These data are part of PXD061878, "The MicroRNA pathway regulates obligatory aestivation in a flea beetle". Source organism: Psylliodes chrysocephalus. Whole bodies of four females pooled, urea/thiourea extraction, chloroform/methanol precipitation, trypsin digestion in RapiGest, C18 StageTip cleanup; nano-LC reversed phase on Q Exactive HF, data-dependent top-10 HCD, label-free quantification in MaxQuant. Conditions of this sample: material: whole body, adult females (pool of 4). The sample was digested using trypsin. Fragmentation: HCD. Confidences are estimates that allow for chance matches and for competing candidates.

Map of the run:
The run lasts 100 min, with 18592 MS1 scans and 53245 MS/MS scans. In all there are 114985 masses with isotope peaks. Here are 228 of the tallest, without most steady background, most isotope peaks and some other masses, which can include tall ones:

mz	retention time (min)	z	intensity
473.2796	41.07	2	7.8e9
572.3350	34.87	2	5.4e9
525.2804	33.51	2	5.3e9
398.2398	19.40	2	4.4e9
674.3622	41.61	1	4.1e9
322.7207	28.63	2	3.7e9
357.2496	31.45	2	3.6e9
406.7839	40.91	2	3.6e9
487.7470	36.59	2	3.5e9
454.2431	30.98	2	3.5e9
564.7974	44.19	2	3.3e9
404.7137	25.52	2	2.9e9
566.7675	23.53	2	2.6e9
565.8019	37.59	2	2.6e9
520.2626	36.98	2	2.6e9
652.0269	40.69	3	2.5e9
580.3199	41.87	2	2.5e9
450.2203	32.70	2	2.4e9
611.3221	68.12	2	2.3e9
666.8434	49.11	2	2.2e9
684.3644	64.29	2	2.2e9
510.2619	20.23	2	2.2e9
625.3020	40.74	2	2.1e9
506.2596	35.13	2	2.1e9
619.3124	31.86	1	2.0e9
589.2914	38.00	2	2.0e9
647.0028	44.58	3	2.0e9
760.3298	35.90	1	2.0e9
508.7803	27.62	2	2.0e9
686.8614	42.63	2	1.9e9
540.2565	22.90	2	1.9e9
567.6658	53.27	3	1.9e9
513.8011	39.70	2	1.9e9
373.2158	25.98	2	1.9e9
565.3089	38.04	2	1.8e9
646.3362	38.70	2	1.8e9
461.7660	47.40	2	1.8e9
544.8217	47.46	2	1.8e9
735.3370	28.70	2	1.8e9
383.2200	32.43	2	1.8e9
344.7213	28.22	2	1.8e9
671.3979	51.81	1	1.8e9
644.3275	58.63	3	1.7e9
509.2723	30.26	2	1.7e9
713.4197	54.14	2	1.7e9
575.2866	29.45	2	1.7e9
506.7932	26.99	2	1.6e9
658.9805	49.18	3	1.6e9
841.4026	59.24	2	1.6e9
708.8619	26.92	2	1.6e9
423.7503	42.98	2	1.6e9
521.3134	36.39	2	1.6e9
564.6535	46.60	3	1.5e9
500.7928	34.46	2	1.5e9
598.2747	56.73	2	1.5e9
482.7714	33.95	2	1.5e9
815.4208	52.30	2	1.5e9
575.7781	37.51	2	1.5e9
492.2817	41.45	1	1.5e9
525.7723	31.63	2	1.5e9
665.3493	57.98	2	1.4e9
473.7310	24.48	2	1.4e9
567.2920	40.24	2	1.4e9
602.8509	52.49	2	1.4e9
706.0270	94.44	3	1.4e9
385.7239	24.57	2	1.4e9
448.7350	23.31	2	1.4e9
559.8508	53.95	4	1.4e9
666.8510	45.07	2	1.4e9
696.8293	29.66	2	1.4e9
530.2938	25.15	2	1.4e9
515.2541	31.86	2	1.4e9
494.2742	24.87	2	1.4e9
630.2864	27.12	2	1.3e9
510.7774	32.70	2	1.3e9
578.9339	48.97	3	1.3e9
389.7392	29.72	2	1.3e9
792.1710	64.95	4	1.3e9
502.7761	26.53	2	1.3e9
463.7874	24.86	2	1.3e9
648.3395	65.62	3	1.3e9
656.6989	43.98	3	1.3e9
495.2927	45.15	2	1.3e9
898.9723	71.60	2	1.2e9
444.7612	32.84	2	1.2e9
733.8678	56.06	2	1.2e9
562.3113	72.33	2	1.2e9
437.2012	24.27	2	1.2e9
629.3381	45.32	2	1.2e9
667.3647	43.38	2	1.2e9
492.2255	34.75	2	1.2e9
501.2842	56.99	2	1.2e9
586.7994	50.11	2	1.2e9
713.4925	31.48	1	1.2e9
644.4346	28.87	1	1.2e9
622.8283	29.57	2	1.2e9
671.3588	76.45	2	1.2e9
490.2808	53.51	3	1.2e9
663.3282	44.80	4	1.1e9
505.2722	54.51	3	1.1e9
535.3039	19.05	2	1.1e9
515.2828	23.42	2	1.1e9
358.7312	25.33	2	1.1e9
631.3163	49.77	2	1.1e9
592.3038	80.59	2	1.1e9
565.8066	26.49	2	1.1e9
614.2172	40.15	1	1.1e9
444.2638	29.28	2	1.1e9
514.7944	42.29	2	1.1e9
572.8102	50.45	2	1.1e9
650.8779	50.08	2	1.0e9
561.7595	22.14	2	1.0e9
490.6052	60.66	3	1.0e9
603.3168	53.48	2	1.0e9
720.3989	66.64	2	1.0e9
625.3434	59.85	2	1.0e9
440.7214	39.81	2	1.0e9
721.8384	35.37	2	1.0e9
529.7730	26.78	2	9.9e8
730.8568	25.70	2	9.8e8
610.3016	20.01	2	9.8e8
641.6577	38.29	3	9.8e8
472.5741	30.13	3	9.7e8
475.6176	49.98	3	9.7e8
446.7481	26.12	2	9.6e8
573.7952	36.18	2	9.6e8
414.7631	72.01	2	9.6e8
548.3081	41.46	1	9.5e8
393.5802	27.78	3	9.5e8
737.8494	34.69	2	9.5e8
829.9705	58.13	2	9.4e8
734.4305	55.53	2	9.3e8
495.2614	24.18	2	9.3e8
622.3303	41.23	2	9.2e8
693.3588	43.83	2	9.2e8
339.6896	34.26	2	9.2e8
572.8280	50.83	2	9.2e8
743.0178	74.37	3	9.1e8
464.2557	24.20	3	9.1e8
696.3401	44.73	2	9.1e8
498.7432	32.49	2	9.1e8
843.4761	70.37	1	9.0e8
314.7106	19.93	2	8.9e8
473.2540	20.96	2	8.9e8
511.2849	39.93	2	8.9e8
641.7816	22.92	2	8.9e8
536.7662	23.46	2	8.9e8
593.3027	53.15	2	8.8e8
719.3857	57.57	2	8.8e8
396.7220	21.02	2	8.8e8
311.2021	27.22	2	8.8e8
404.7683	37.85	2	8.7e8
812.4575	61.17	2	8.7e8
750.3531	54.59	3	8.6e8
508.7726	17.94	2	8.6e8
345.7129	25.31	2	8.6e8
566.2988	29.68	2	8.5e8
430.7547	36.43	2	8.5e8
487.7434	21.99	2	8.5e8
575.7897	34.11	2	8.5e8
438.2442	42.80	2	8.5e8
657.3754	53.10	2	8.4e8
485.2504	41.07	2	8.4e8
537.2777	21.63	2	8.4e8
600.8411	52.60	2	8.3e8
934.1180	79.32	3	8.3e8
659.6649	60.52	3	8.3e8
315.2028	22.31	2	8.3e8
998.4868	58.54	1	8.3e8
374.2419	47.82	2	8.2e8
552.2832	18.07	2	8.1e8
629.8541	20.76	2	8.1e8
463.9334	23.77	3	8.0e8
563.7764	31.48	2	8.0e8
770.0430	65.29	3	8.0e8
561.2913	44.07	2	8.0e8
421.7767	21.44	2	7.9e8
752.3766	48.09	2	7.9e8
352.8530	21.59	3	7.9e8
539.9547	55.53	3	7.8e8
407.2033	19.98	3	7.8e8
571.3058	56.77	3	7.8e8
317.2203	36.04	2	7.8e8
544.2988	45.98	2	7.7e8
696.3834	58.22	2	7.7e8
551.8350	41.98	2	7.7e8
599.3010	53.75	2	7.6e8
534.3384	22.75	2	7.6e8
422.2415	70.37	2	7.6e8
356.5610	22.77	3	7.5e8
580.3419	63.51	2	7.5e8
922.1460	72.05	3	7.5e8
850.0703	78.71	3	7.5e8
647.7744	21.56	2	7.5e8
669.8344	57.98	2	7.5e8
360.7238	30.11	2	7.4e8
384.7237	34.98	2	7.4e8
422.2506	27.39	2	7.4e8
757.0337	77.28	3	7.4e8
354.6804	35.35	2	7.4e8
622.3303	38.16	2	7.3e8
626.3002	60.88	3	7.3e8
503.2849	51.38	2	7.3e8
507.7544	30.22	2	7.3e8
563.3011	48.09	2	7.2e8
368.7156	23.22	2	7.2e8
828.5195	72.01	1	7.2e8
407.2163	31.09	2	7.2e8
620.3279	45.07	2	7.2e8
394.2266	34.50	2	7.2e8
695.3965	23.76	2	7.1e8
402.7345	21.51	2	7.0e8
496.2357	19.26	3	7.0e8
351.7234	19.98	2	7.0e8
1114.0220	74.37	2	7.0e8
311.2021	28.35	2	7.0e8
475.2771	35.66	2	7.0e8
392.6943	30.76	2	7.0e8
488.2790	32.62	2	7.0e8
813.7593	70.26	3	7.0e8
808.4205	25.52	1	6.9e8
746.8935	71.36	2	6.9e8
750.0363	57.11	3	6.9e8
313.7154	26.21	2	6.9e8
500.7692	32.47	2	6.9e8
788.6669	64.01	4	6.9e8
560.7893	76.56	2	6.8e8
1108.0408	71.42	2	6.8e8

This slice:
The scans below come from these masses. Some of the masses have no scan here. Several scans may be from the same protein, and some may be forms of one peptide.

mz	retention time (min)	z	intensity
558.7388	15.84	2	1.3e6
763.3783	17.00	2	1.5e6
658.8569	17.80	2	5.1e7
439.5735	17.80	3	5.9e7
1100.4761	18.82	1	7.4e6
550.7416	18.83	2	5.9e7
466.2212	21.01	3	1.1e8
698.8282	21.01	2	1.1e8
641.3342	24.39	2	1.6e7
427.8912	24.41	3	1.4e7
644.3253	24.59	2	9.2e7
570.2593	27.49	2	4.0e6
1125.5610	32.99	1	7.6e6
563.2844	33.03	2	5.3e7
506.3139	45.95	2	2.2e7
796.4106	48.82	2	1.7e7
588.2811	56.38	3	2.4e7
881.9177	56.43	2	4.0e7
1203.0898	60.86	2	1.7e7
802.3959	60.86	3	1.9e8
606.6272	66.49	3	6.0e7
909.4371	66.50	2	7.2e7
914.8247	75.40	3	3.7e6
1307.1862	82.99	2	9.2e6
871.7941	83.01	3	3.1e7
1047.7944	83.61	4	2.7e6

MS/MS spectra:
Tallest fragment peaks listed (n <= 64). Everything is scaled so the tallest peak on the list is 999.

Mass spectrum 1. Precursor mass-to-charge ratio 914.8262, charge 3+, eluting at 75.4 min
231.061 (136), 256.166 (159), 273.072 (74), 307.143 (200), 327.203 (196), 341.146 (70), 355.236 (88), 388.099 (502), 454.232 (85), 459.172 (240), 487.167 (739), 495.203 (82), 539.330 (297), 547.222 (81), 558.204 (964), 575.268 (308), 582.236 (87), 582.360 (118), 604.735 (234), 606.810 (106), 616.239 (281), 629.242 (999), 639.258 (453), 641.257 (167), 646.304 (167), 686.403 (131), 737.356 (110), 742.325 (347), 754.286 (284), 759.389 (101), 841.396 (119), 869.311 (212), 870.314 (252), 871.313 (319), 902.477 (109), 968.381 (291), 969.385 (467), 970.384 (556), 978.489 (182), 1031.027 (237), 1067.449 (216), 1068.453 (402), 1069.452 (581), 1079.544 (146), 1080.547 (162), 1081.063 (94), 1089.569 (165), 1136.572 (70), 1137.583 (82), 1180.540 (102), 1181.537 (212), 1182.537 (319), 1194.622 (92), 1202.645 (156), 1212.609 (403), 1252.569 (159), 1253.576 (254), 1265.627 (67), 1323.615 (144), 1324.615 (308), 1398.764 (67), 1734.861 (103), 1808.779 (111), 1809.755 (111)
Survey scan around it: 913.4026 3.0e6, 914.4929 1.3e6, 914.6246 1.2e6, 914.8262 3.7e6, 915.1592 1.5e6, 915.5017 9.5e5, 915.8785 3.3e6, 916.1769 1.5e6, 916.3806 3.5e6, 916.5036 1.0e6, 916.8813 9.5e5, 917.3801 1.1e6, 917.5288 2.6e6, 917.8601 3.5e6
Match: KLVINENYDIITLPENILAPTDDK selected as M+1
Probability: 90%
Other contenders: none in contention
From: Troponin I (PSYICH_LOCUS2233, A0A9P0G3I4)
Labelled peaks:
ion	m/z
y5	575.268
y11++	606.810
y6	646.304
y7	759.389
b9	1089.569
b10	1202.645
y11	1212.609
b12-H2O	1398.764

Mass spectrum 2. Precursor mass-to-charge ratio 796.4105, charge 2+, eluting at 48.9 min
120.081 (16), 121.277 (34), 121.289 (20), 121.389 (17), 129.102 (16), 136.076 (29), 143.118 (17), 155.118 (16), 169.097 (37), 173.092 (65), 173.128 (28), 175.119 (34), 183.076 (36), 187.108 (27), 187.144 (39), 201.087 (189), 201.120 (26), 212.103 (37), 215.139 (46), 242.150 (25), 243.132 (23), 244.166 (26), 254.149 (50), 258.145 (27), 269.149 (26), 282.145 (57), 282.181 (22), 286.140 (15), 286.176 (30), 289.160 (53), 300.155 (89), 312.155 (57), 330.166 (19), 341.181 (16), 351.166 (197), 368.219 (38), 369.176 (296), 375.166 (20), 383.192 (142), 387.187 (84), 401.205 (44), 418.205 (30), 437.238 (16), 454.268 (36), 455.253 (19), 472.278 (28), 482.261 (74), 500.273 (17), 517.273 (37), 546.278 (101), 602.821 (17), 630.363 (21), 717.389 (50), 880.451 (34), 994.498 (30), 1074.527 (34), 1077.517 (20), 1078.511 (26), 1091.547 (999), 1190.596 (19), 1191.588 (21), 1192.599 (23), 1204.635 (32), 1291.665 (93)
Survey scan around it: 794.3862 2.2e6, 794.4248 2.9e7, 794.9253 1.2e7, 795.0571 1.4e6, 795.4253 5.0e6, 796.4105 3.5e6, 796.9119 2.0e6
Match: EAVSIPNYSLVENR selected as M+1
Probability: 99%
Other contenders: none in contention
From: Troponin I (PSYICH_LOCUS2233, A0A9P0G3I4)
Labelled peaks:
ion	m/z
immonium Y	136.076
internal VS-H2O	169.097
a2	173.092
y1	175.119
b2-H2O	183.076
internal VS	187.108
b2	201.087
internal PN	212.103
internal AVS	258.145
b3-H2O	282.145
y2	289.160
b3	300.155
b4-H2O	369.176
internal PNY	375.166
b4	387.187
y3	418.205
a5	472.278
b5-H2O	482.261
b5	500.273
y4	517.273
y9++	546.278
y10++	602.821
y5	630.363
y6	717.389
y7	880.451
y8	994.498
y9	1091.547
y10	1204.635
y11	1291.665

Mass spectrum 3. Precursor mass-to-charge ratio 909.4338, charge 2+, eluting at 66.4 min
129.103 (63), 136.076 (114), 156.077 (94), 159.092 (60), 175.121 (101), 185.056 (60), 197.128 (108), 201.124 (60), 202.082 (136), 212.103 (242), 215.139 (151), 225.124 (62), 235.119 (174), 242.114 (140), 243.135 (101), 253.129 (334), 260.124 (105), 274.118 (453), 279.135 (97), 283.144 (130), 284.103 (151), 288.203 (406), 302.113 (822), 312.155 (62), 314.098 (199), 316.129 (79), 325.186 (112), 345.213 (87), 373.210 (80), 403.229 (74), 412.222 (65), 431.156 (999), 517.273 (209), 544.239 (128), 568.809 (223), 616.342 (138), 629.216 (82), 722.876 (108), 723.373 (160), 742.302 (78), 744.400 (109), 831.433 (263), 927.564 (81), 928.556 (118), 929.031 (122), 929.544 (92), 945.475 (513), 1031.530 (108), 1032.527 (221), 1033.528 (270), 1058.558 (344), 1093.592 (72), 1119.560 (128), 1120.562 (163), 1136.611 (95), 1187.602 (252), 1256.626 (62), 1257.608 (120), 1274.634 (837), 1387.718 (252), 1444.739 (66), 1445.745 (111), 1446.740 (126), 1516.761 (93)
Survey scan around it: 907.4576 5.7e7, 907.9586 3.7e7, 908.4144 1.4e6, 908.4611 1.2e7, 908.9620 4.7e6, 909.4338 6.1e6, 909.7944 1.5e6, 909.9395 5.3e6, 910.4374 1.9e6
Match: DWEISELNSQVNDLR
Probability: 99%
Other contenders: none in contention
From: Troponin I (PSYICH_LOCUS2233, A0A9P0G3I4)
Labelled peaks:
ion	m/z
immonium W	159.092
y1	175.121
internal IS	201.124
internal NS	202.082
internal EI-CO	215.139
internal EI-H2O	225.124
internal EI	243.135
a2	274.118
b2-H2O	284.103
y2	288.203
b2	302.113
internal WE	316.129
y3	403.229
b3	431.156
y4	517.273
b4	544.239
y5	616.342
b6-H2O	742.302
y6	744.400
y7	831.433
y8	945.475
y9	1058.558
y10	1187.602
y11-H2O	1256.626
y11-NH3	1257.608
y11	1274.634
y12	1387.718
y13	1516.761

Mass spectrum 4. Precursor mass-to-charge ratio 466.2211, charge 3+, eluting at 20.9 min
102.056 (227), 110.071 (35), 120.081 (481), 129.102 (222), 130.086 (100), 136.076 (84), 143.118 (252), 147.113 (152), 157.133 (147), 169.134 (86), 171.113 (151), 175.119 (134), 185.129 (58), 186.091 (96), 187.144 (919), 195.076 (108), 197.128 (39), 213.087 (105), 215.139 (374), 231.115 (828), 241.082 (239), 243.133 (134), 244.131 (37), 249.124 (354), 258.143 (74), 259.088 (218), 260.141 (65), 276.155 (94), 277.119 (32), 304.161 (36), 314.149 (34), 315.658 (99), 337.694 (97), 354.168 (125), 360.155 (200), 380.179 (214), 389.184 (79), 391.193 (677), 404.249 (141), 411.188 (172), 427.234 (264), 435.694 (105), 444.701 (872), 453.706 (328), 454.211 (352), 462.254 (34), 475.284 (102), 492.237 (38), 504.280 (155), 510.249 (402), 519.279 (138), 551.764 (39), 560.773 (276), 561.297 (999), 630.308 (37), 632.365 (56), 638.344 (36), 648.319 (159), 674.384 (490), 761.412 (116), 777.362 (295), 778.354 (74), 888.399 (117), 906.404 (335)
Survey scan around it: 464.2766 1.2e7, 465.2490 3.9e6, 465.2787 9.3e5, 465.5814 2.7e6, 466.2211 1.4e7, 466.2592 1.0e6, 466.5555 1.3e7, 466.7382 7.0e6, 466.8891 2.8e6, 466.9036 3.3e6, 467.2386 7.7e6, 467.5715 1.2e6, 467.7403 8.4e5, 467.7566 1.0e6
Match: EFTLEEEDKEK
Probability: 99%
Other contenders: none in contention
From: Troponin I (PSYICH_LOCUS2233, A0A9P0G3I4)
Labelled peaks:
ion	m/z
a1	102.056
immonium F	120.081
y1-H2O	129.102
y1-NH3	130.086
y1	147.113
a2	249.124
y2-H2O	258.143
y4++	260.141
y2	276.155
b2	277.119
y5-H2O++	315.658
b3-H2O	360.155
y6-H2O++	380.179
y6++	389.184
y3	404.249
y7-H2O++	444.701
y7++	453.706
y7++ 13C	454.211
y8++	510.249
y4	519.279
y9-H2O++	551.764
y9++	560.773
y5-H2O	630.308
y5	648.319
y6	777.362
y7-H2O	888.399
y7	906.404

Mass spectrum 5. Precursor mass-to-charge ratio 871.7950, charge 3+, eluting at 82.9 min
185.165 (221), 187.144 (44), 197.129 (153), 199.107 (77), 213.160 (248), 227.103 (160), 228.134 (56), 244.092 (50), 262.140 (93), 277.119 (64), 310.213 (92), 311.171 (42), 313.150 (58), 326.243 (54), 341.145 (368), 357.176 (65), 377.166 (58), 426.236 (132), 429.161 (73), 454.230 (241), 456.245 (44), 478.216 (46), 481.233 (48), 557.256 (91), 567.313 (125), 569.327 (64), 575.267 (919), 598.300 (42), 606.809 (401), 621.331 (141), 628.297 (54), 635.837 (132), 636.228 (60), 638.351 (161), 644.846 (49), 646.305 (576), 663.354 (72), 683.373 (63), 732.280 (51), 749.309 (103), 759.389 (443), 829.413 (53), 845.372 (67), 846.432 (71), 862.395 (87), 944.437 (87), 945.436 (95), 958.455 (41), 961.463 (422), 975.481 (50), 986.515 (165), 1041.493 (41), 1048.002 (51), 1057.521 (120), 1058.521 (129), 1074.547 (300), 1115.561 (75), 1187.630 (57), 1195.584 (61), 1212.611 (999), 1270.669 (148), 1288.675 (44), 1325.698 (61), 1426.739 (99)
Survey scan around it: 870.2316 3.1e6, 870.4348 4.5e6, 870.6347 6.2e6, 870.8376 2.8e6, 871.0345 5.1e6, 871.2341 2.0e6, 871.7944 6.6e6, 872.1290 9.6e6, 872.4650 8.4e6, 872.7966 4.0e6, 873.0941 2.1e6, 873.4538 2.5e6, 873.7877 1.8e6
Match: LVINENYDIITLPENILAPTDDK
Probability: 99%
Other contenders: none in contention
From: Troponin I (PSYICH_LOCUS2233, A0A9P0G3I4)
Labelled peaks:
ion	m/z
a2	185.165
internal PT	199.107
b2	213.160
internal PE	227.103
internal IN	228.134
internal NE	244.092
y2	262.140
b3	326.243
internal PEN	341.145
internal INE	357.176
y3	377.166
internal PTDD	429.161
internal LPEN	454.230
internal VINE	456.245
y4	478.216
y5-H2O	557.256
internal PENIL	567.313
b5	569.327
y5	575.267
y11-NH3++	598.300
y11++	606.809
y6-H2O	628.297
internal PENILA	638.351
y6	646.305
y12++	663.354
b6	683.373
y7	759.389
b7-NH3	829.413
b7	846.432
b8-NH3	944.437
b8-NH3 13C	945.436
b8	961.463
y9	986.515
b9-NH3	1057.521
b9-NH3 13C	1058.521
b9	1074.547
y10	1115.561
b10	1187.630
y11-NH3	1195.584
y11	1212.611
b11-H2O	1270.669
b11	1288.675
y12	1325.698
y13	1426.739

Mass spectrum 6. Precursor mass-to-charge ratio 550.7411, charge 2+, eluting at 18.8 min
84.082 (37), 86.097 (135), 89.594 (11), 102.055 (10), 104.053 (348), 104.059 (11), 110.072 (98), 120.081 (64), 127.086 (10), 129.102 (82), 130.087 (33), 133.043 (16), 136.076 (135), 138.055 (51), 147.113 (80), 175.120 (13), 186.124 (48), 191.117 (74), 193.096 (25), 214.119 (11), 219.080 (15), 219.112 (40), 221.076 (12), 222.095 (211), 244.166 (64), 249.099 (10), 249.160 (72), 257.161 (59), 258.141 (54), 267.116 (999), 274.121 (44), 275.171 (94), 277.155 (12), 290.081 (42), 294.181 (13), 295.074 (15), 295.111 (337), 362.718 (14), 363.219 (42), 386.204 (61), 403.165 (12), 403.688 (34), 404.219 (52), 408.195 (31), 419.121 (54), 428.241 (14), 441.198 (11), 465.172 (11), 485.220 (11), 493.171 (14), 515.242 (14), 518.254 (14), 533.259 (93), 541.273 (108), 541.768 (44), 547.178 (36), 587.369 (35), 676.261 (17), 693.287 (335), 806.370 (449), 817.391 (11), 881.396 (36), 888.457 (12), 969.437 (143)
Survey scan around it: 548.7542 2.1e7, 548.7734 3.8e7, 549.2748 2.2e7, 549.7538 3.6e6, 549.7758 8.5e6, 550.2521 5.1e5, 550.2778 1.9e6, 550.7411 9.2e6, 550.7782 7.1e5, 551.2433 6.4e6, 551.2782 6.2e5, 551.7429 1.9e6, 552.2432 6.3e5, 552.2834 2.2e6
Match: MYIC(+57.02)EEQK
Probability: 99%
Other contenders: none in contention
From: Troponin I (PSYICH_LOCUS2233, A0A9P0G3I4)
Labelled peaks:
ion	m/z
immonium K-NH3	84.082
immonium L/I	86.097
immonium E	102.055
immonium M	104.053
y1-H2O	129.102
y1-NH3	130.087
immonium C(cam)	133.043
immonium Y	136.076
y1	147.113
internal YI-CO	249.160
y2-H2O	257.161
y2-NH3	258.141
a2	267.116
internal IC(+57.02)	274.121
y2	275.171
internal YI	277.155
internal C(+57.02)E	290.081
b2	295.111
y3-H2O	386.204
internal IC(+57.02)E	403.165
y6++	403.688
b3	408.195
internal C(+57.02)EE	419.121
y7++	485.220
y4-H2O	515.242
y4	533.259
internal C(+57.02)EEQ	547.178
y5-NH3	676.261
y5	693.287
y6	806.370
y7	969.437

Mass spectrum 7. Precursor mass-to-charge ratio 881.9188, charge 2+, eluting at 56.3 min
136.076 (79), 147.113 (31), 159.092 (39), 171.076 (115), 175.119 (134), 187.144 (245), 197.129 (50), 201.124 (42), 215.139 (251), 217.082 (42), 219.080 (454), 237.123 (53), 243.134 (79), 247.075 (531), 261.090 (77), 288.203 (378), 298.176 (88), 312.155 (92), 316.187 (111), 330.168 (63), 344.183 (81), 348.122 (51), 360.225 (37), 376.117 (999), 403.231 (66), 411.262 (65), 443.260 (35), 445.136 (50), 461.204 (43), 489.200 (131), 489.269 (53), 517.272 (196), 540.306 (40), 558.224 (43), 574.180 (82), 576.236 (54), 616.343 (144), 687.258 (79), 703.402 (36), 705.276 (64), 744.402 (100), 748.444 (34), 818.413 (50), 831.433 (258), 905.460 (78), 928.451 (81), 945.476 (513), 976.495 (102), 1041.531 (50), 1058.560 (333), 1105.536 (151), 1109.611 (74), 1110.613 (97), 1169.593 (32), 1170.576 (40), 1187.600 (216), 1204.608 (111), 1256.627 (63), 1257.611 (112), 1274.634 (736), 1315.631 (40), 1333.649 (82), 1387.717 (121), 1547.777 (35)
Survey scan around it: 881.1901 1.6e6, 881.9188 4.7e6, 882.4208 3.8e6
Match: DMEISELNSQVNDLR
Probability: 99%
Other contenders: none in contention
From: a variant or close relative of Troponin I (PSYICH_LOCUS2233, A0A9P0G3I4)
Labelled peaks:
ion	m/z
y1	175.119
internal IS	201.124
internal EI-CO	215.139
internal SE	217.082
a2	219.080
internal EI	243.134
b2	247.075
internal ME	261.090
y2	288.203
internal EIS-H2O	312.155
internal EIS	330.168
a3	348.122
b3	376.117
y3	403.231
a4	461.204
b4	489.200
y4	517.272
b5-H2O	558.224
b5	576.236
y5	616.343
b6	705.276
y6	744.402
y7	831.433
y8-NH3	928.451
y8	945.476
y9-NH3	1041.531
y9	1058.560
y10-H2O	1169.593
y10-NH3	1170.576
y10	1187.600
y11-H2O	1256.627
y11-NH3	1257.611
y11	1274.634
y12	1387.717

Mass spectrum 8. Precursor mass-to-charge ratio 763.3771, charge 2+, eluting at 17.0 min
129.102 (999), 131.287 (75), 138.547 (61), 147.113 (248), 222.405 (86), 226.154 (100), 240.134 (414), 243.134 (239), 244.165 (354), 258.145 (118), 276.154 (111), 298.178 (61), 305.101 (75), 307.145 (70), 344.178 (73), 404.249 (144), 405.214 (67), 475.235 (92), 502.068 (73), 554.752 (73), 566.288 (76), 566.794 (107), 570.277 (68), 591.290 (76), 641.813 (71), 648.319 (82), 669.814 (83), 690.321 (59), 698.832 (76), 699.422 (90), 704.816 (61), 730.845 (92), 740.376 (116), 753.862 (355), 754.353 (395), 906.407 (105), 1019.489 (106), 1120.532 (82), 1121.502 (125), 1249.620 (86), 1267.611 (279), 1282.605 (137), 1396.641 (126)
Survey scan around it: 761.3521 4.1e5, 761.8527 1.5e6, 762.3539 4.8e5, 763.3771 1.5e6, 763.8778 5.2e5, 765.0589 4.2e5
Match: KEFTLEEEDKEK selected as M+1
Probability: 99%
Other contenders: none in contention
From: Troponin I (PSYICH_LOCUS2233, A0A9P0G3I4)
Labelled peaks:
ion	m/z
y1-H2O	129.102
y1	147.113
b2-H2O	240.134
internal LE	243.134
b2	258.145
y2	276.154
y3	404.249
b3	405.214
y5	648.319
y11-NH3++	690.321
y11++	698.832
prec-H2O++	753.862
prec-NH3++	754.353
y7	906.407
y8	1019.489
y9	1120.532
b9	1121.502
y10	1267.611
y11	1396.641

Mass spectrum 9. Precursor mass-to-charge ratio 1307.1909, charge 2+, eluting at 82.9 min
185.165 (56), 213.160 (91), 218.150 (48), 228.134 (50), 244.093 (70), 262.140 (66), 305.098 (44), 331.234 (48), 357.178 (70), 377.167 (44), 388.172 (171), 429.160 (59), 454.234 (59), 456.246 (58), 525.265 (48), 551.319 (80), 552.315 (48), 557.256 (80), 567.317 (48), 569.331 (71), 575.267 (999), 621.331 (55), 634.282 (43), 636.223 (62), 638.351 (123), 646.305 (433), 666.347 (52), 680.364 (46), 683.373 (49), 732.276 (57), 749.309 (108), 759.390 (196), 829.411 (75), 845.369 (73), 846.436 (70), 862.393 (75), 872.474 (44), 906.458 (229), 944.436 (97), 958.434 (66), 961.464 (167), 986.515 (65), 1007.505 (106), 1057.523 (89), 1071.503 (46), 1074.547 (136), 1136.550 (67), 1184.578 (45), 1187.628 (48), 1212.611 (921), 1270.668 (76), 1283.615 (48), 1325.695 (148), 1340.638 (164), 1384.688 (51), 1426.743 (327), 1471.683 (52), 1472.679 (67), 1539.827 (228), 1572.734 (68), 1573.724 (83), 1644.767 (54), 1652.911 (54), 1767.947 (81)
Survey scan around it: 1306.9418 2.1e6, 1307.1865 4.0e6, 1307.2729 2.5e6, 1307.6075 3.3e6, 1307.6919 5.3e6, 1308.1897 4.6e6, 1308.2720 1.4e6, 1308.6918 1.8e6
Same neutral mass as scan 5, at another charge and at about the same time. Recurring here: that scan's y3, y5, y6, y7, y9, y11, y12 and y13.
Match: LVINENYDIITLPENILAPTDDK
Probability: 99%
Other contenders: none in contention
From: Troponin I (PSYICH_LOCUS2233, A0A9P0G3I4)
Labelled peaks:
ion	m/z
a2	185.165
b2	213.160
internal IN	228.134
internal NE	244.093
y2	262.140
internal INE	357.178
y3	377.167
internal PTDD	429.160
internal VINE	456.246
b5-H2O	551.319
y5-H2O	557.256
internal PENIL	567.317
b5	569.331
y5	575.267
internal PENILA	638.351
y6	646.305
b6-NH3	666.347
b6	683.373
y7	759.390
b7-NH3	829.411
b7	846.436
y8	872.474
b8-NH3	944.436
b8	961.464
y9	986.515
b9-NH3	1057.523
b9	1074.547
b10	1187.628
y11	1212.611
b11-H2O	1270.668
y12	1325.695
y13	1426.743
y14	1539.827
y15	1652.911
y16	1767.947

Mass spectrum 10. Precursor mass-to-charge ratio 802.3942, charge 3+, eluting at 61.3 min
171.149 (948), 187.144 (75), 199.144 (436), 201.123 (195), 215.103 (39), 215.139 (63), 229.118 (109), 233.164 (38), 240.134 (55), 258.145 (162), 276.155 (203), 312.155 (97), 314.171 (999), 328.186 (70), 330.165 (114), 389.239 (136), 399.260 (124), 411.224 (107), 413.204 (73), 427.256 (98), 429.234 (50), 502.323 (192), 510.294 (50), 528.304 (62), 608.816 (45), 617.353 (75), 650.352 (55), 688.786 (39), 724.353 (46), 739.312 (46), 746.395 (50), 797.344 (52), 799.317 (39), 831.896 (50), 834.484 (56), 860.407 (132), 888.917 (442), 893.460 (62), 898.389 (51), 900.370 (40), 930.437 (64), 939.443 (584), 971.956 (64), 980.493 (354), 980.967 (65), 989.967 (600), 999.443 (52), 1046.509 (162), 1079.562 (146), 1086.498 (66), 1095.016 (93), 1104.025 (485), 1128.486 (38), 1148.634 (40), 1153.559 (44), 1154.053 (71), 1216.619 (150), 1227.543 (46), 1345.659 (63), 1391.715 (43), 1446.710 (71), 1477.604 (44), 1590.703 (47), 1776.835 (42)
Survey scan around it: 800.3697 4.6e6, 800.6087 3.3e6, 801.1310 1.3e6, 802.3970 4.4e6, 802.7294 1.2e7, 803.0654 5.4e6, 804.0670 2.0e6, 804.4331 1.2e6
Match: VVDLTTGGSETEHVSFEDLLEK
Probability: 99%
Other contenders: none in contention
From: Troponin I (PSYICH_LOCUS2233, A0A9P0G3I4)
Labelled peaks:
ion	m/z
a2	171.149
internal LT-CO	187.144
b2	199.144
internal DL-CO	201.123
internal VD	215.103
internal LT	215.139
internal DL	229.118
y2-H2O	258.145
y2	276.155
internal DLT-H2O	312.155
b3	314.171
internal VDL	328.186
internal DLT	330.165
y3	389.239
a4	399.260
b4	427.256
internal VDLT	429.234
y4	502.323
b5-H2O	510.294
b5	528.304
y10++	608.816
y5	617.353
y6	746.395
y14++	831.896
y15++	860.407
y16++	888.917
y7	893.460
y17-H2O++	930.437
y17++	939.443
y8	980.493
y18-H2O++	980.967
y18++	989.967
y19++	1046.509
y9	1079.562
y20-H2O++	1095.016
y20++	1104.025
y21++	1153.559
y21++ 13C	1154.053
y10	1216.619
y11	1345.659
y12	1446.710
y16	1776.835

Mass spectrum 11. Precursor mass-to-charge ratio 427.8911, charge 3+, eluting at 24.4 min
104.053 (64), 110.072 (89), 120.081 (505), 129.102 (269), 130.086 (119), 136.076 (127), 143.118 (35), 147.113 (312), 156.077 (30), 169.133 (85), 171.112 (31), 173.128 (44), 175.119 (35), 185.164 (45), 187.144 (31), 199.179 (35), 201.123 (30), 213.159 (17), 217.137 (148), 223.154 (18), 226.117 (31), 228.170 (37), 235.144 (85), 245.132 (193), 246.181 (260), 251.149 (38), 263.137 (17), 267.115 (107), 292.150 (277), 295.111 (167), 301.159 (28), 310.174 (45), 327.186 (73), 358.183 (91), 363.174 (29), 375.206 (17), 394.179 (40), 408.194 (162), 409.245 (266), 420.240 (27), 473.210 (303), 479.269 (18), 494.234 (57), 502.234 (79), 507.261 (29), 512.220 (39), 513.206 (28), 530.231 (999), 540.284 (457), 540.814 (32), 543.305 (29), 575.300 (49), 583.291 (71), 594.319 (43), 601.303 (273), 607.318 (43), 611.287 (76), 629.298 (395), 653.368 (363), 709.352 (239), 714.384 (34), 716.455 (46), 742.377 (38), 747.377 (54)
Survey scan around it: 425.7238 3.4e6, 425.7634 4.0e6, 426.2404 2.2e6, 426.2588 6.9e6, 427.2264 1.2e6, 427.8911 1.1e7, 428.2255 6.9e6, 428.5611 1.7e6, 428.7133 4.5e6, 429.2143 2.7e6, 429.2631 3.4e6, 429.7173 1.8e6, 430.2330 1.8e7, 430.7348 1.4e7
Match: RGSGDGVIMYVK
Probability: 99%
Other contenders: none in contention
From: Troponin I (PSYICH_LOCUS2233, A0A9P0G3I4)
Labelled peaks:
ion	m/z
immonium M	104.053
y1-H2O	129.102
y1-NH3	130.086
immonium Y	136.076
y1	147.113
internal VI-CO	185.164
internal VI	213.159
internal IM-CO	217.137
y2-H2O	228.170
internal YV-CO	235.144
internal IM	245.132
y2	246.181
internal YV	263.137
internal MY-CO	267.115
internal MY	295.111
b3	301.159
y5++	327.186
b4	358.183
internal MYV	394.179
internal IMY	408.194
y3	409.245
b5	473.210
a6	502.234
internal VIMY	507.261
b6-H2O	512.220
b6-NH3	513.206
b6	530.231
y4	540.284
a7	601.303
b7-H2O	611.287
b7	629.298
y5	653.368
a8	714.384
b8	742.377

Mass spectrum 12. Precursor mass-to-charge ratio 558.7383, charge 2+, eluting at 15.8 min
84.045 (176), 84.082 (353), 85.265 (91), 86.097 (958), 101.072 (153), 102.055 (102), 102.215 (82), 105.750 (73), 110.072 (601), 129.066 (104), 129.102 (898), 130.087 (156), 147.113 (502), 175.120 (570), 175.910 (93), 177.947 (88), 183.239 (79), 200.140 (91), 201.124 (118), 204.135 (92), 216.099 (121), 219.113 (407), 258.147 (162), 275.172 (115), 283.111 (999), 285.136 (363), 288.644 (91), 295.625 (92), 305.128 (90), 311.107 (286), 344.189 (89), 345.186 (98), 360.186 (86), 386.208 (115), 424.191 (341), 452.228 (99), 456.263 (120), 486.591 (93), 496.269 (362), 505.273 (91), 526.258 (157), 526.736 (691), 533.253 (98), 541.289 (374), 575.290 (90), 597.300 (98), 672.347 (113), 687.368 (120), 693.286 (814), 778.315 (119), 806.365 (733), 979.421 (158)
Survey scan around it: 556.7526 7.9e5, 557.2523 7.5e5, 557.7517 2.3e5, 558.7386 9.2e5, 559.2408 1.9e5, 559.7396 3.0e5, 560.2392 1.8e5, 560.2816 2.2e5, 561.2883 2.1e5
Against scan 6, this peptide measures about 15.99 Da heavier. The peaks in common include scan 6's y1, y2, y4, y5 and y6. Shifted by that mass: scan 6's b2 to 311.107, b3 to 424.191.
Match: M(+15.99)YIC(+57.02)EEQK
Probability: 99%
Other contenders: none in contention
From: Troponin I (PSYICH_LOCUS2233, A0A9P0G3I4)
Labelled peaks:
ion	m/z
immonium E-H2O	84.045
immonium K-NH3	84.082
immonium L/I	86.097
immonium Q	101.072
immonium E	102.055
y1-H2O	129.102
y1-NH3	130.087
y1	147.113
y2-NH3	258.147
y2	275.172
a2	283.111
b2	311.107
y3-H2O	386.208
b3	424.191
y4	533.253
y5	693.286
y6	806.365

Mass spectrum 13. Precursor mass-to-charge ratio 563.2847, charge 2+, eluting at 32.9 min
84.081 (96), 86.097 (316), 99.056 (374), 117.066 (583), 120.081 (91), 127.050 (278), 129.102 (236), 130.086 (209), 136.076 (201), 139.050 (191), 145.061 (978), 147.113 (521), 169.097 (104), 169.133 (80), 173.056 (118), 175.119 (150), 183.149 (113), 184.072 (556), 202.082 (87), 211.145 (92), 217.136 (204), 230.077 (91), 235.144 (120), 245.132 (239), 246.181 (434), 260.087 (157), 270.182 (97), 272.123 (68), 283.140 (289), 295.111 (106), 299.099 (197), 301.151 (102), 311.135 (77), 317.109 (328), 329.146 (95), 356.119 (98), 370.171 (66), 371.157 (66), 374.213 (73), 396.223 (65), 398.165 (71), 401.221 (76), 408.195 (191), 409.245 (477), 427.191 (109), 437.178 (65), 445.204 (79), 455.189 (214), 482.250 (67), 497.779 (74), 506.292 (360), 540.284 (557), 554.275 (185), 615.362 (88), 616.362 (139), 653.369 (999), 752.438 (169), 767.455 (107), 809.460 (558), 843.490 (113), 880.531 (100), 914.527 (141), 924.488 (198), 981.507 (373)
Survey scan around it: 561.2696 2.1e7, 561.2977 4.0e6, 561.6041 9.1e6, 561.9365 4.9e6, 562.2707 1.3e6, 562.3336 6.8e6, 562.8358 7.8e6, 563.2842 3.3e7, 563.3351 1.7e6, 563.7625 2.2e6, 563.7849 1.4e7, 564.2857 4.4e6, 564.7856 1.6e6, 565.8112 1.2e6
Compared with scan 11, the neutral mass is about 156.10 Da lighter. Shared peaks include scan 11's y1, y2, y3, y4 and y5. Moved by the same mass: that scan's b3 to 145.061 (b2 here), b4 to 202.082 (b3 here), b5 to 317.109 (b4 here).
Match: GSGDGVIMYVK
Probability: 99%
Other contenders: none in contention
From: Troponin I (PSYICH_LOCUS2233, A0A9P0G3I4)
Labelled peaks:
ion	m/z
immonium K-NH3	84.081
immonium L/I	86.097
a2	117.066
b2-H2O	127.050
y1-H2O	129.102
y1-NH3	130.086
immonium Y	136.076
b2	145.061
y1	147.113
internal GD	173.056
b3-H2O	184.072
b3	202.082
internal IM-CO	217.136
internal GDG	230.077
internal IM	245.132
y2	246.181
internal SGD	260.087
internal GVI	270.182
internal DGV	272.123
internal MY	295.111
b4-H2O	299.099
b4	317.109
internal GDGV	329.146
b5-H2O	356.119
internal GVIM	401.221
internal IMY	408.195
y3	409.245
b6-H2O	455.189
y9-H2O++	482.250
y4	540.284
prec-H2O++	554.275
y5	653.369
y6	752.438
y7	809.460
y8	924.488
y9	981.507

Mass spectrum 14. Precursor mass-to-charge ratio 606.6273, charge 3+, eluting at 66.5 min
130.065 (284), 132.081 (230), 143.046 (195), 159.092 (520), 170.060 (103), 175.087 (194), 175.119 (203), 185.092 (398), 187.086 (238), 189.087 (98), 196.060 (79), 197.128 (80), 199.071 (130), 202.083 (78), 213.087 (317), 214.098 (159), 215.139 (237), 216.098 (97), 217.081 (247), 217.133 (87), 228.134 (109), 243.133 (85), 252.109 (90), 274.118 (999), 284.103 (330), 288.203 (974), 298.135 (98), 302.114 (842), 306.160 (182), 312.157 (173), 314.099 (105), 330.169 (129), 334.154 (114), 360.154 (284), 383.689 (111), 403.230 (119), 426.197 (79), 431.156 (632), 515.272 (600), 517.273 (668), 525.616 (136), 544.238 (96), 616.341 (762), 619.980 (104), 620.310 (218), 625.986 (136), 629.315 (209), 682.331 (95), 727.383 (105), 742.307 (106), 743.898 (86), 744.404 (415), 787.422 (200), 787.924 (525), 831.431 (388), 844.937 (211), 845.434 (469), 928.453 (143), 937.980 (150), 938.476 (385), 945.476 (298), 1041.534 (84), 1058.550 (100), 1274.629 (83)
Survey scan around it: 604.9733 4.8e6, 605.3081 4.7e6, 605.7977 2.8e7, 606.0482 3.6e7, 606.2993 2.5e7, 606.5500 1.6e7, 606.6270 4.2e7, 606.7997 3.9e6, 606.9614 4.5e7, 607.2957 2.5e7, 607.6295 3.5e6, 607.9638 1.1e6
Same neutral mass as scan 3, in a different charge state and at about the same time. The peaks in common include scan 3's y3, y4, y5, y6, y7, y8, y9 and y11.
Match: DWEISELNSQVNDLR
Probability: 99%
Other contenders: none in contention
From: Troponin I (PSYICH_LOCUS2233, A0A9P0G3I4)
Labelled peaks:
ion	m/z
immonium W	159.092
y1	175.119
internal SE-CO	189.087
internal SE-H2O	199.071
internal NS	202.083
internal EI-CO	215.139
internal SQ	216.098
internal SE	217.081
internal LN	228.134
internal EI	243.133
a2	274.118
b2-H2O	284.103
y2	288.203
b2	302.114
internal EIS-H2O	312.157
internal EIS	330.169
y3	403.230
b3	431.156
y4	517.273
b4	544.238
y5	616.341
b6-H2O	742.307
y6	744.404
y7	831.431
y8-NH3	928.453
y8	945.476
y9-NH3	1041.534
y9	1058.550
y11	1274.629

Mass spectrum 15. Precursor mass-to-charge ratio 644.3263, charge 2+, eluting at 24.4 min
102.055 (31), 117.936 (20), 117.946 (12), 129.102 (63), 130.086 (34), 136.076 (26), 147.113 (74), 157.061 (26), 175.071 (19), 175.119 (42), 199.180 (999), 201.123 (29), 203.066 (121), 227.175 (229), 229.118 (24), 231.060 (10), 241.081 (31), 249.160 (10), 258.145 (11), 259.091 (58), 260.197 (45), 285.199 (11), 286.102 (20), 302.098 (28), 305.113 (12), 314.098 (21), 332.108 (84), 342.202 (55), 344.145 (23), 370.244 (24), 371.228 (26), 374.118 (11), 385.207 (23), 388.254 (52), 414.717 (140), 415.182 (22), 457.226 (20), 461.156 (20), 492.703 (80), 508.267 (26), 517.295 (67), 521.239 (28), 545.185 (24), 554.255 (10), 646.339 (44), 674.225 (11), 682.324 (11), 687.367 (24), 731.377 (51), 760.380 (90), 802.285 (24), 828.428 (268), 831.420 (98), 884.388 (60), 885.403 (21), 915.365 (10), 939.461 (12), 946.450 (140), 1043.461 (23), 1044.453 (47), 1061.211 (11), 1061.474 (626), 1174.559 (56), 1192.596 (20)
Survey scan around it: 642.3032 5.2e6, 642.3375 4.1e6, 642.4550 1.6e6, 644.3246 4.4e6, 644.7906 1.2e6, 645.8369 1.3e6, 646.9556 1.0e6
Match: LIDDANEEQLK
Probability: 99%
Other contenders: none in contention
From: a variant or close relative of Troponin I (PSYICH_LOCUS2233, A0A9P0G3I4)
Labelled peaks:
ion	m/z
immonium E	102.055
y1-H2O	129.102
y1-NH3	130.086
y1	147.113
a2	199.180
internal ID-CO	201.123
internal DD-CO	203.066
b2	227.175
internal ID	229.118
internal DD	231.060
internal EE-H2O	241.081
internal EE	259.091
y2	260.197
internal DDA	302.098
b3	342.202
internal IDD	344.145
y3-H2O	370.244
y3-NH3	371.228
y3	388.254
internal IDDA	415.182
b4	457.226
y4	517.295
y5	646.339
y6	760.380
y7	831.420
y8	946.450
y9-H2O	1043.461
y9-NH3	1044.453
y9	1061.474
y10	1174.559

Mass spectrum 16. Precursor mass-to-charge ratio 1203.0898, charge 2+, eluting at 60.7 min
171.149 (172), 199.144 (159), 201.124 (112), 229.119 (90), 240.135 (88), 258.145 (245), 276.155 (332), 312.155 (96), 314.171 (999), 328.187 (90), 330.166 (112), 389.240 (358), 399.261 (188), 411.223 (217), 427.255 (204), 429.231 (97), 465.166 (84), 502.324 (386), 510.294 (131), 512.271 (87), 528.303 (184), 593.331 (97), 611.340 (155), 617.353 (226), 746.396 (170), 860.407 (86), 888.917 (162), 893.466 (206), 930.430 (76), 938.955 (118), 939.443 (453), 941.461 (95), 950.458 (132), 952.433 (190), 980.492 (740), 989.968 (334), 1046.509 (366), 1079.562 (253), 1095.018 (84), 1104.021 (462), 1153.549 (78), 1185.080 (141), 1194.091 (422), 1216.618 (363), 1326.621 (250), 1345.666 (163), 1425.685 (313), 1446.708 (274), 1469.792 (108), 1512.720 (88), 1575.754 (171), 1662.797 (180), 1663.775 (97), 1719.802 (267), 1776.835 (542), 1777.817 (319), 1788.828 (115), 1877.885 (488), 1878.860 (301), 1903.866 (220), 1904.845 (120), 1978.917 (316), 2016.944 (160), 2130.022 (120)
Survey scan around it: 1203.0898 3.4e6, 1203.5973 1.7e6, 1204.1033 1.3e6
Same neutral mass as scan 10, at another charge. Shared peaks include scan 10's y15++, y16, y16++, y17++, y18++, y19++, y20++ and y21++.
Match: VVDLTTGGSETEHVSFEDLLEK
Probability: 99%
Other contenders: none in contention
From: Troponin I (PSYICH_LOCUS2233, A0A9P0G3I4)
Labelled peaks:
ion	m/z
a2	171.149
b2	199.144
internal DL-CO	201.124
internal DL	229.119
y2-H2O	258.145
y2	276.155
internal DLT-H2O	312.155
b3	314.171
internal VDL	328.187
internal DLT	330.166
y3	389.240
a4	399.261
b4	427.255
internal VDLT	429.231
y4	502.324
b5-H2O	510.294
b5	528.303
b6-H2O	611.340
y5	617.353
y6	746.396
y15++	860.407
y16++	888.917
y7	893.466
y17-H2O++	930.430
y17++	939.443
b10-H2O	941.461
b18++	952.433
y8	980.492
y18++	989.968
y19++	1046.509
y9	1079.562
y20-H2O++	1095.018
y20++	1104.021
y21++	1153.549
prec-H2O++	1194.091
y10	1216.618
b13	1326.621
y11	1345.666
b14	1425.685
y12	1446.708
b15	1512.720
y13	1575.754
y14	1662.797
y15	1719.802
y16	1776.835
b17	1788.828
y17	1877.885
b18	1903.866
y18	1978.917
b19	2016.944
b20	2130.022

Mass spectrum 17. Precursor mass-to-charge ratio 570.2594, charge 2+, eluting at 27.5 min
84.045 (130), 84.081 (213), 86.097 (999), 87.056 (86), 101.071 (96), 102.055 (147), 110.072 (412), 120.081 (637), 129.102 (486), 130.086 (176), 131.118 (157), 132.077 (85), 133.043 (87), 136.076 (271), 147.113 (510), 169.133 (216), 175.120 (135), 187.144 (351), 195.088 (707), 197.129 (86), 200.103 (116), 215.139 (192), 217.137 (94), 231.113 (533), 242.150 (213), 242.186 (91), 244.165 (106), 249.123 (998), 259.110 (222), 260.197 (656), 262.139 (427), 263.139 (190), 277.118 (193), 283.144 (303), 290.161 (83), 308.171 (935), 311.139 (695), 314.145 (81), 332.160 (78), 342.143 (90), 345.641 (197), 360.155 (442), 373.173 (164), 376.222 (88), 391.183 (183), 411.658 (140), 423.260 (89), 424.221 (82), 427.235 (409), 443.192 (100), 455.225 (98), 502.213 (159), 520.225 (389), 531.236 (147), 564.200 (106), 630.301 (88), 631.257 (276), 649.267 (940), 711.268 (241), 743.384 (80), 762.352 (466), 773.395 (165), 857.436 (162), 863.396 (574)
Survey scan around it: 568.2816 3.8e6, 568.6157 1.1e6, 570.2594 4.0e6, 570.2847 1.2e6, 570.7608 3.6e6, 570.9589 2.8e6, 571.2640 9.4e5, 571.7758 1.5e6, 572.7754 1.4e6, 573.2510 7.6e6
Against scan 4, this peptide measures about 257.14 Da lighter. Shared peaks include that scan's b2 and y1. Shifted by that mass: that scan's y4 to 262.139 (y2 here), y5 to 391.183 (y3 here), y6 to 520.225 (y4 here), y7 to 649.267 (y5 here).
Match: EFTLEEEDK
Probability: 99%
Other contenders: none in contention
From: Troponin I (PSYICH_LOCUS2233, A0A9P0G3I4)
Labelled peaks:
ion	m/z
immonium E-H2O	84.045
immonium K-NH3	84.081
immonium L/I	86.097
a1	102.055
immonium F	120.081
y1-H2O	129.102
y1-NH3	130.086
y1	147.113
internal TL-CO	187.144
internal TL-H2O	197.129
internal TL	215.139
a2	249.123
b2-H2O	259.110
y2	262.139
b2	277.118
b3-H2O	360.155
y3-H2O	373.173
y3	391.183
y4-H2O	502.213
y4	520.225
y5-H2O	631.257
y5	649.267
y6	762.352
y7	863.396

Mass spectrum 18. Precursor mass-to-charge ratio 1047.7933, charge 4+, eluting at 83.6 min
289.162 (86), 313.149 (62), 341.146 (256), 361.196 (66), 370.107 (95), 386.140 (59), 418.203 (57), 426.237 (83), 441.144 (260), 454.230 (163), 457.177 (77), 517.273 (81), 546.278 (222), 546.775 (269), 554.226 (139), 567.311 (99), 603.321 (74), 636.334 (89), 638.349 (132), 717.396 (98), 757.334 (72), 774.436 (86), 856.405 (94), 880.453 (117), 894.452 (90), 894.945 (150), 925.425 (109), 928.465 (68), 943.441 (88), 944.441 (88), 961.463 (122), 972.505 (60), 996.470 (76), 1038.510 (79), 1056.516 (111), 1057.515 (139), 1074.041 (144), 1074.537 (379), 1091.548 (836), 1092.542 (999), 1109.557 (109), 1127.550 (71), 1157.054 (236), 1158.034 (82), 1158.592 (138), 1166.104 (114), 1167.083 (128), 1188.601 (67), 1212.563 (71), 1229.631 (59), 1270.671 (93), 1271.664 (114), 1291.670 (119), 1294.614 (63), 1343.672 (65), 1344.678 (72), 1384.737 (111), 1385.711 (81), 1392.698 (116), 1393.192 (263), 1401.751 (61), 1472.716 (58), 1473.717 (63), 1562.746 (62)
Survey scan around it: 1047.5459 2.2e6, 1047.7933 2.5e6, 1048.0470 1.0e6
Match: LVINENYDIITLPEN(+0.98)ILAPTDDKEAVSIPNYSLVENR selected as M+2
Probability: 85%
Other contenders: none in contention
From: Troponin I (PSYICH_LOCUS2233, A0A9P0G3I4)
Labelled peaks:
ion	m/z
y2	289.162
y3	418.203
y4	517.273
y9++	546.278
y9++ 13C	546.775
y6	717.396
y7	880.453
b8-H2O	943.441
b8-NH3	944.441
b8	961.463
b9-H2O	1056.516
b9-NH3	1057.515
y19++	1074.041
b9	1074.537
y9	1091.548
y9 13C	1092.542
y20++	1109.557
y21++	1166.104
b11-H2O	1270.671
b11-NH3	1271.664
y11	1291.670
y24++	1344.678
b12-NH3	1384.737
y25++	1393.192
b12	1401.751

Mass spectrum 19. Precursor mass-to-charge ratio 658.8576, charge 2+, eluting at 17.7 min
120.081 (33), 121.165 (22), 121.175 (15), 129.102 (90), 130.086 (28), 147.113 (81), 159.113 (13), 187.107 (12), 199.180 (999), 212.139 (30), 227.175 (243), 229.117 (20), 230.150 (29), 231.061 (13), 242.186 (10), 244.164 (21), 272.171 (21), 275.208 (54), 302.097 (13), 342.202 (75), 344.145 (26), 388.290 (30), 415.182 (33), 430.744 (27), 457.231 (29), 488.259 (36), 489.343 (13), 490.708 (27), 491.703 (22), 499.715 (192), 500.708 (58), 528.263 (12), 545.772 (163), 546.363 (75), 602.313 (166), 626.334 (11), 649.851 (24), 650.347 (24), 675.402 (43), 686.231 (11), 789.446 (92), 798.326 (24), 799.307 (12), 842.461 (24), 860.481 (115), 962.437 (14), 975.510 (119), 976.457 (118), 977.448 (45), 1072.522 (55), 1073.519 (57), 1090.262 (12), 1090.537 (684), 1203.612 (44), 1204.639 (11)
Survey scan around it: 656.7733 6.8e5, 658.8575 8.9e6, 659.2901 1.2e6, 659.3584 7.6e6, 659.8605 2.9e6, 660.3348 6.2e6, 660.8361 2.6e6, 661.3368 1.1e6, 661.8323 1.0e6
Match: LIDDANEGTLKK
Probability: 99%
Other contenders: none in contention
From: Troponin I (PSYICH_LOCUS2233, A0A9P0G3I4)
Labelled peaks:
ion	m/z
y1-H2O	129.102
y1-NH3	130.086
y1	147.113
a2	199.180
b2	227.175
internal ID	229.117
internal DD	231.061
internal LK	242.186
y2	275.208
internal DDA	302.097
b3	342.202
internal IDD	344.145
y3	388.290
internal IDDA	415.182
y8++	430.744
b4	457.231
y9++	488.259
y4	489.343
b5	528.263
y10++	545.772
y5	546.363
y11++	602.313
prec-H2O++	649.851
prec-NH3++	650.347
y6	675.402
y7	789.446
y8	860.481
y9	975.510
y10-H2O	1072.522
y10-NH3	1073.519
y10	1090.537
y11	1203.612

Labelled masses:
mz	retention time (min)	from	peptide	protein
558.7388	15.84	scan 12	M(+15.99)YIC(+57.02)EEQK	Troponin I (A0A9P0G3I4)
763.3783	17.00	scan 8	KEFTLEEEDKEK selected as M+1	Troponin I (A0A9P0G3I4)
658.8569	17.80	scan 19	LIDDANEGTLKK	Troponin I (A0A9P0G3I4)
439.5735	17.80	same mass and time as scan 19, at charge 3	LIDDANEGTLKK	Troponin I (A0A9P0G3I4)
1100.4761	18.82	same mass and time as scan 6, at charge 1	MYIC(+57.02)EEQK	Troponin I (A0A9P0G3I4)
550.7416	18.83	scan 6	MYIC(+57.02)EEQK	Troponin I (A0A9P0G3I4)
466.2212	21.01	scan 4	EFTLEEEDKEK	Troponin I (A0A9P0G3I4)
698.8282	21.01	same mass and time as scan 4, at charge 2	EFTLEEEDKEK	Troponin I (A0A9P0G3I4)
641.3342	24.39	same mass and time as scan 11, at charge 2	RGSGDGVIMYVK	Troponin I (A0A9P0G3I4)
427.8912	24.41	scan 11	RGSGDGVIMYVK	Troponin I (A0A9P0G3I4)
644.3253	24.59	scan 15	LIDDANEEQLK	a variant or close relative of Troponin I (A0A9P0G3I4)
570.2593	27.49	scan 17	EFTLEEEDK	Troponin I (A0A9P0G3I4)
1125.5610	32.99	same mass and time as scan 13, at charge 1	GSGDGVIMYVK	Troponin I (A0A9P0G3I4)
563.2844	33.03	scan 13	GSGDGVIMYVK	Troponin I (A0A9P0G3I4)
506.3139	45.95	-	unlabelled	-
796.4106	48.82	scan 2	EAVSIPNYSLVENR selected as M+1	Troponin I (A0A9P0G3I4)
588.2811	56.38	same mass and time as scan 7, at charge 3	DMEISELNSQVNDLR	a variant or close relative of Troponin I (A0A9P0G3I4)
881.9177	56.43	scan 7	DMEISELNSQVNDLR	a variant or close relative of Troponin I (A0A9P0G3I4)
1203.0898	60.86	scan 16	VVDLTTGGSETEHVSFEDLLEK	Troponin I (A0A9P0G3I4)
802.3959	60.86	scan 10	VVDLTTGGSETEHVSFEDLLEK	Troponin I (A0A9P0G3I4)
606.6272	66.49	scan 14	DWEISELNSQVNDLR	Troponin I (A0A9P0G3I4)
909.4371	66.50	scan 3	DWEISELNSQVNDLR	Troponin I (A0A9P0G3I4)
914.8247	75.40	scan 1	KLVINENYDIITLPENILAPTDDK selected as M+1	Troponin I (A0A9P0G3I4)
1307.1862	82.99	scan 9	LVINENYDIITLPENILAPTDDK	Troponin I (A0A9P0G3I4)
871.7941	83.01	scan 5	LVINENYDIITLPENILAPTDDK	Troponin I (A0A9P0G3I4)
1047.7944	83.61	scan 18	LVINENYDIITLPEN(+0.98)ILAPTDDKEAVSIPNYSLVENR selected as M+2	Troponin I (A0A9P0G3I4)

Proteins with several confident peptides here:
- Scans 1, 2, 3, 4, 5, 6, 7, 8, 9, 10, 11, 12, 13, 14, 15, 16, 17, 18 and 19: 15 peptides of Troponin I (PSYICH_LOCUS2233, A0A9P0G3I4) or of its close relatives.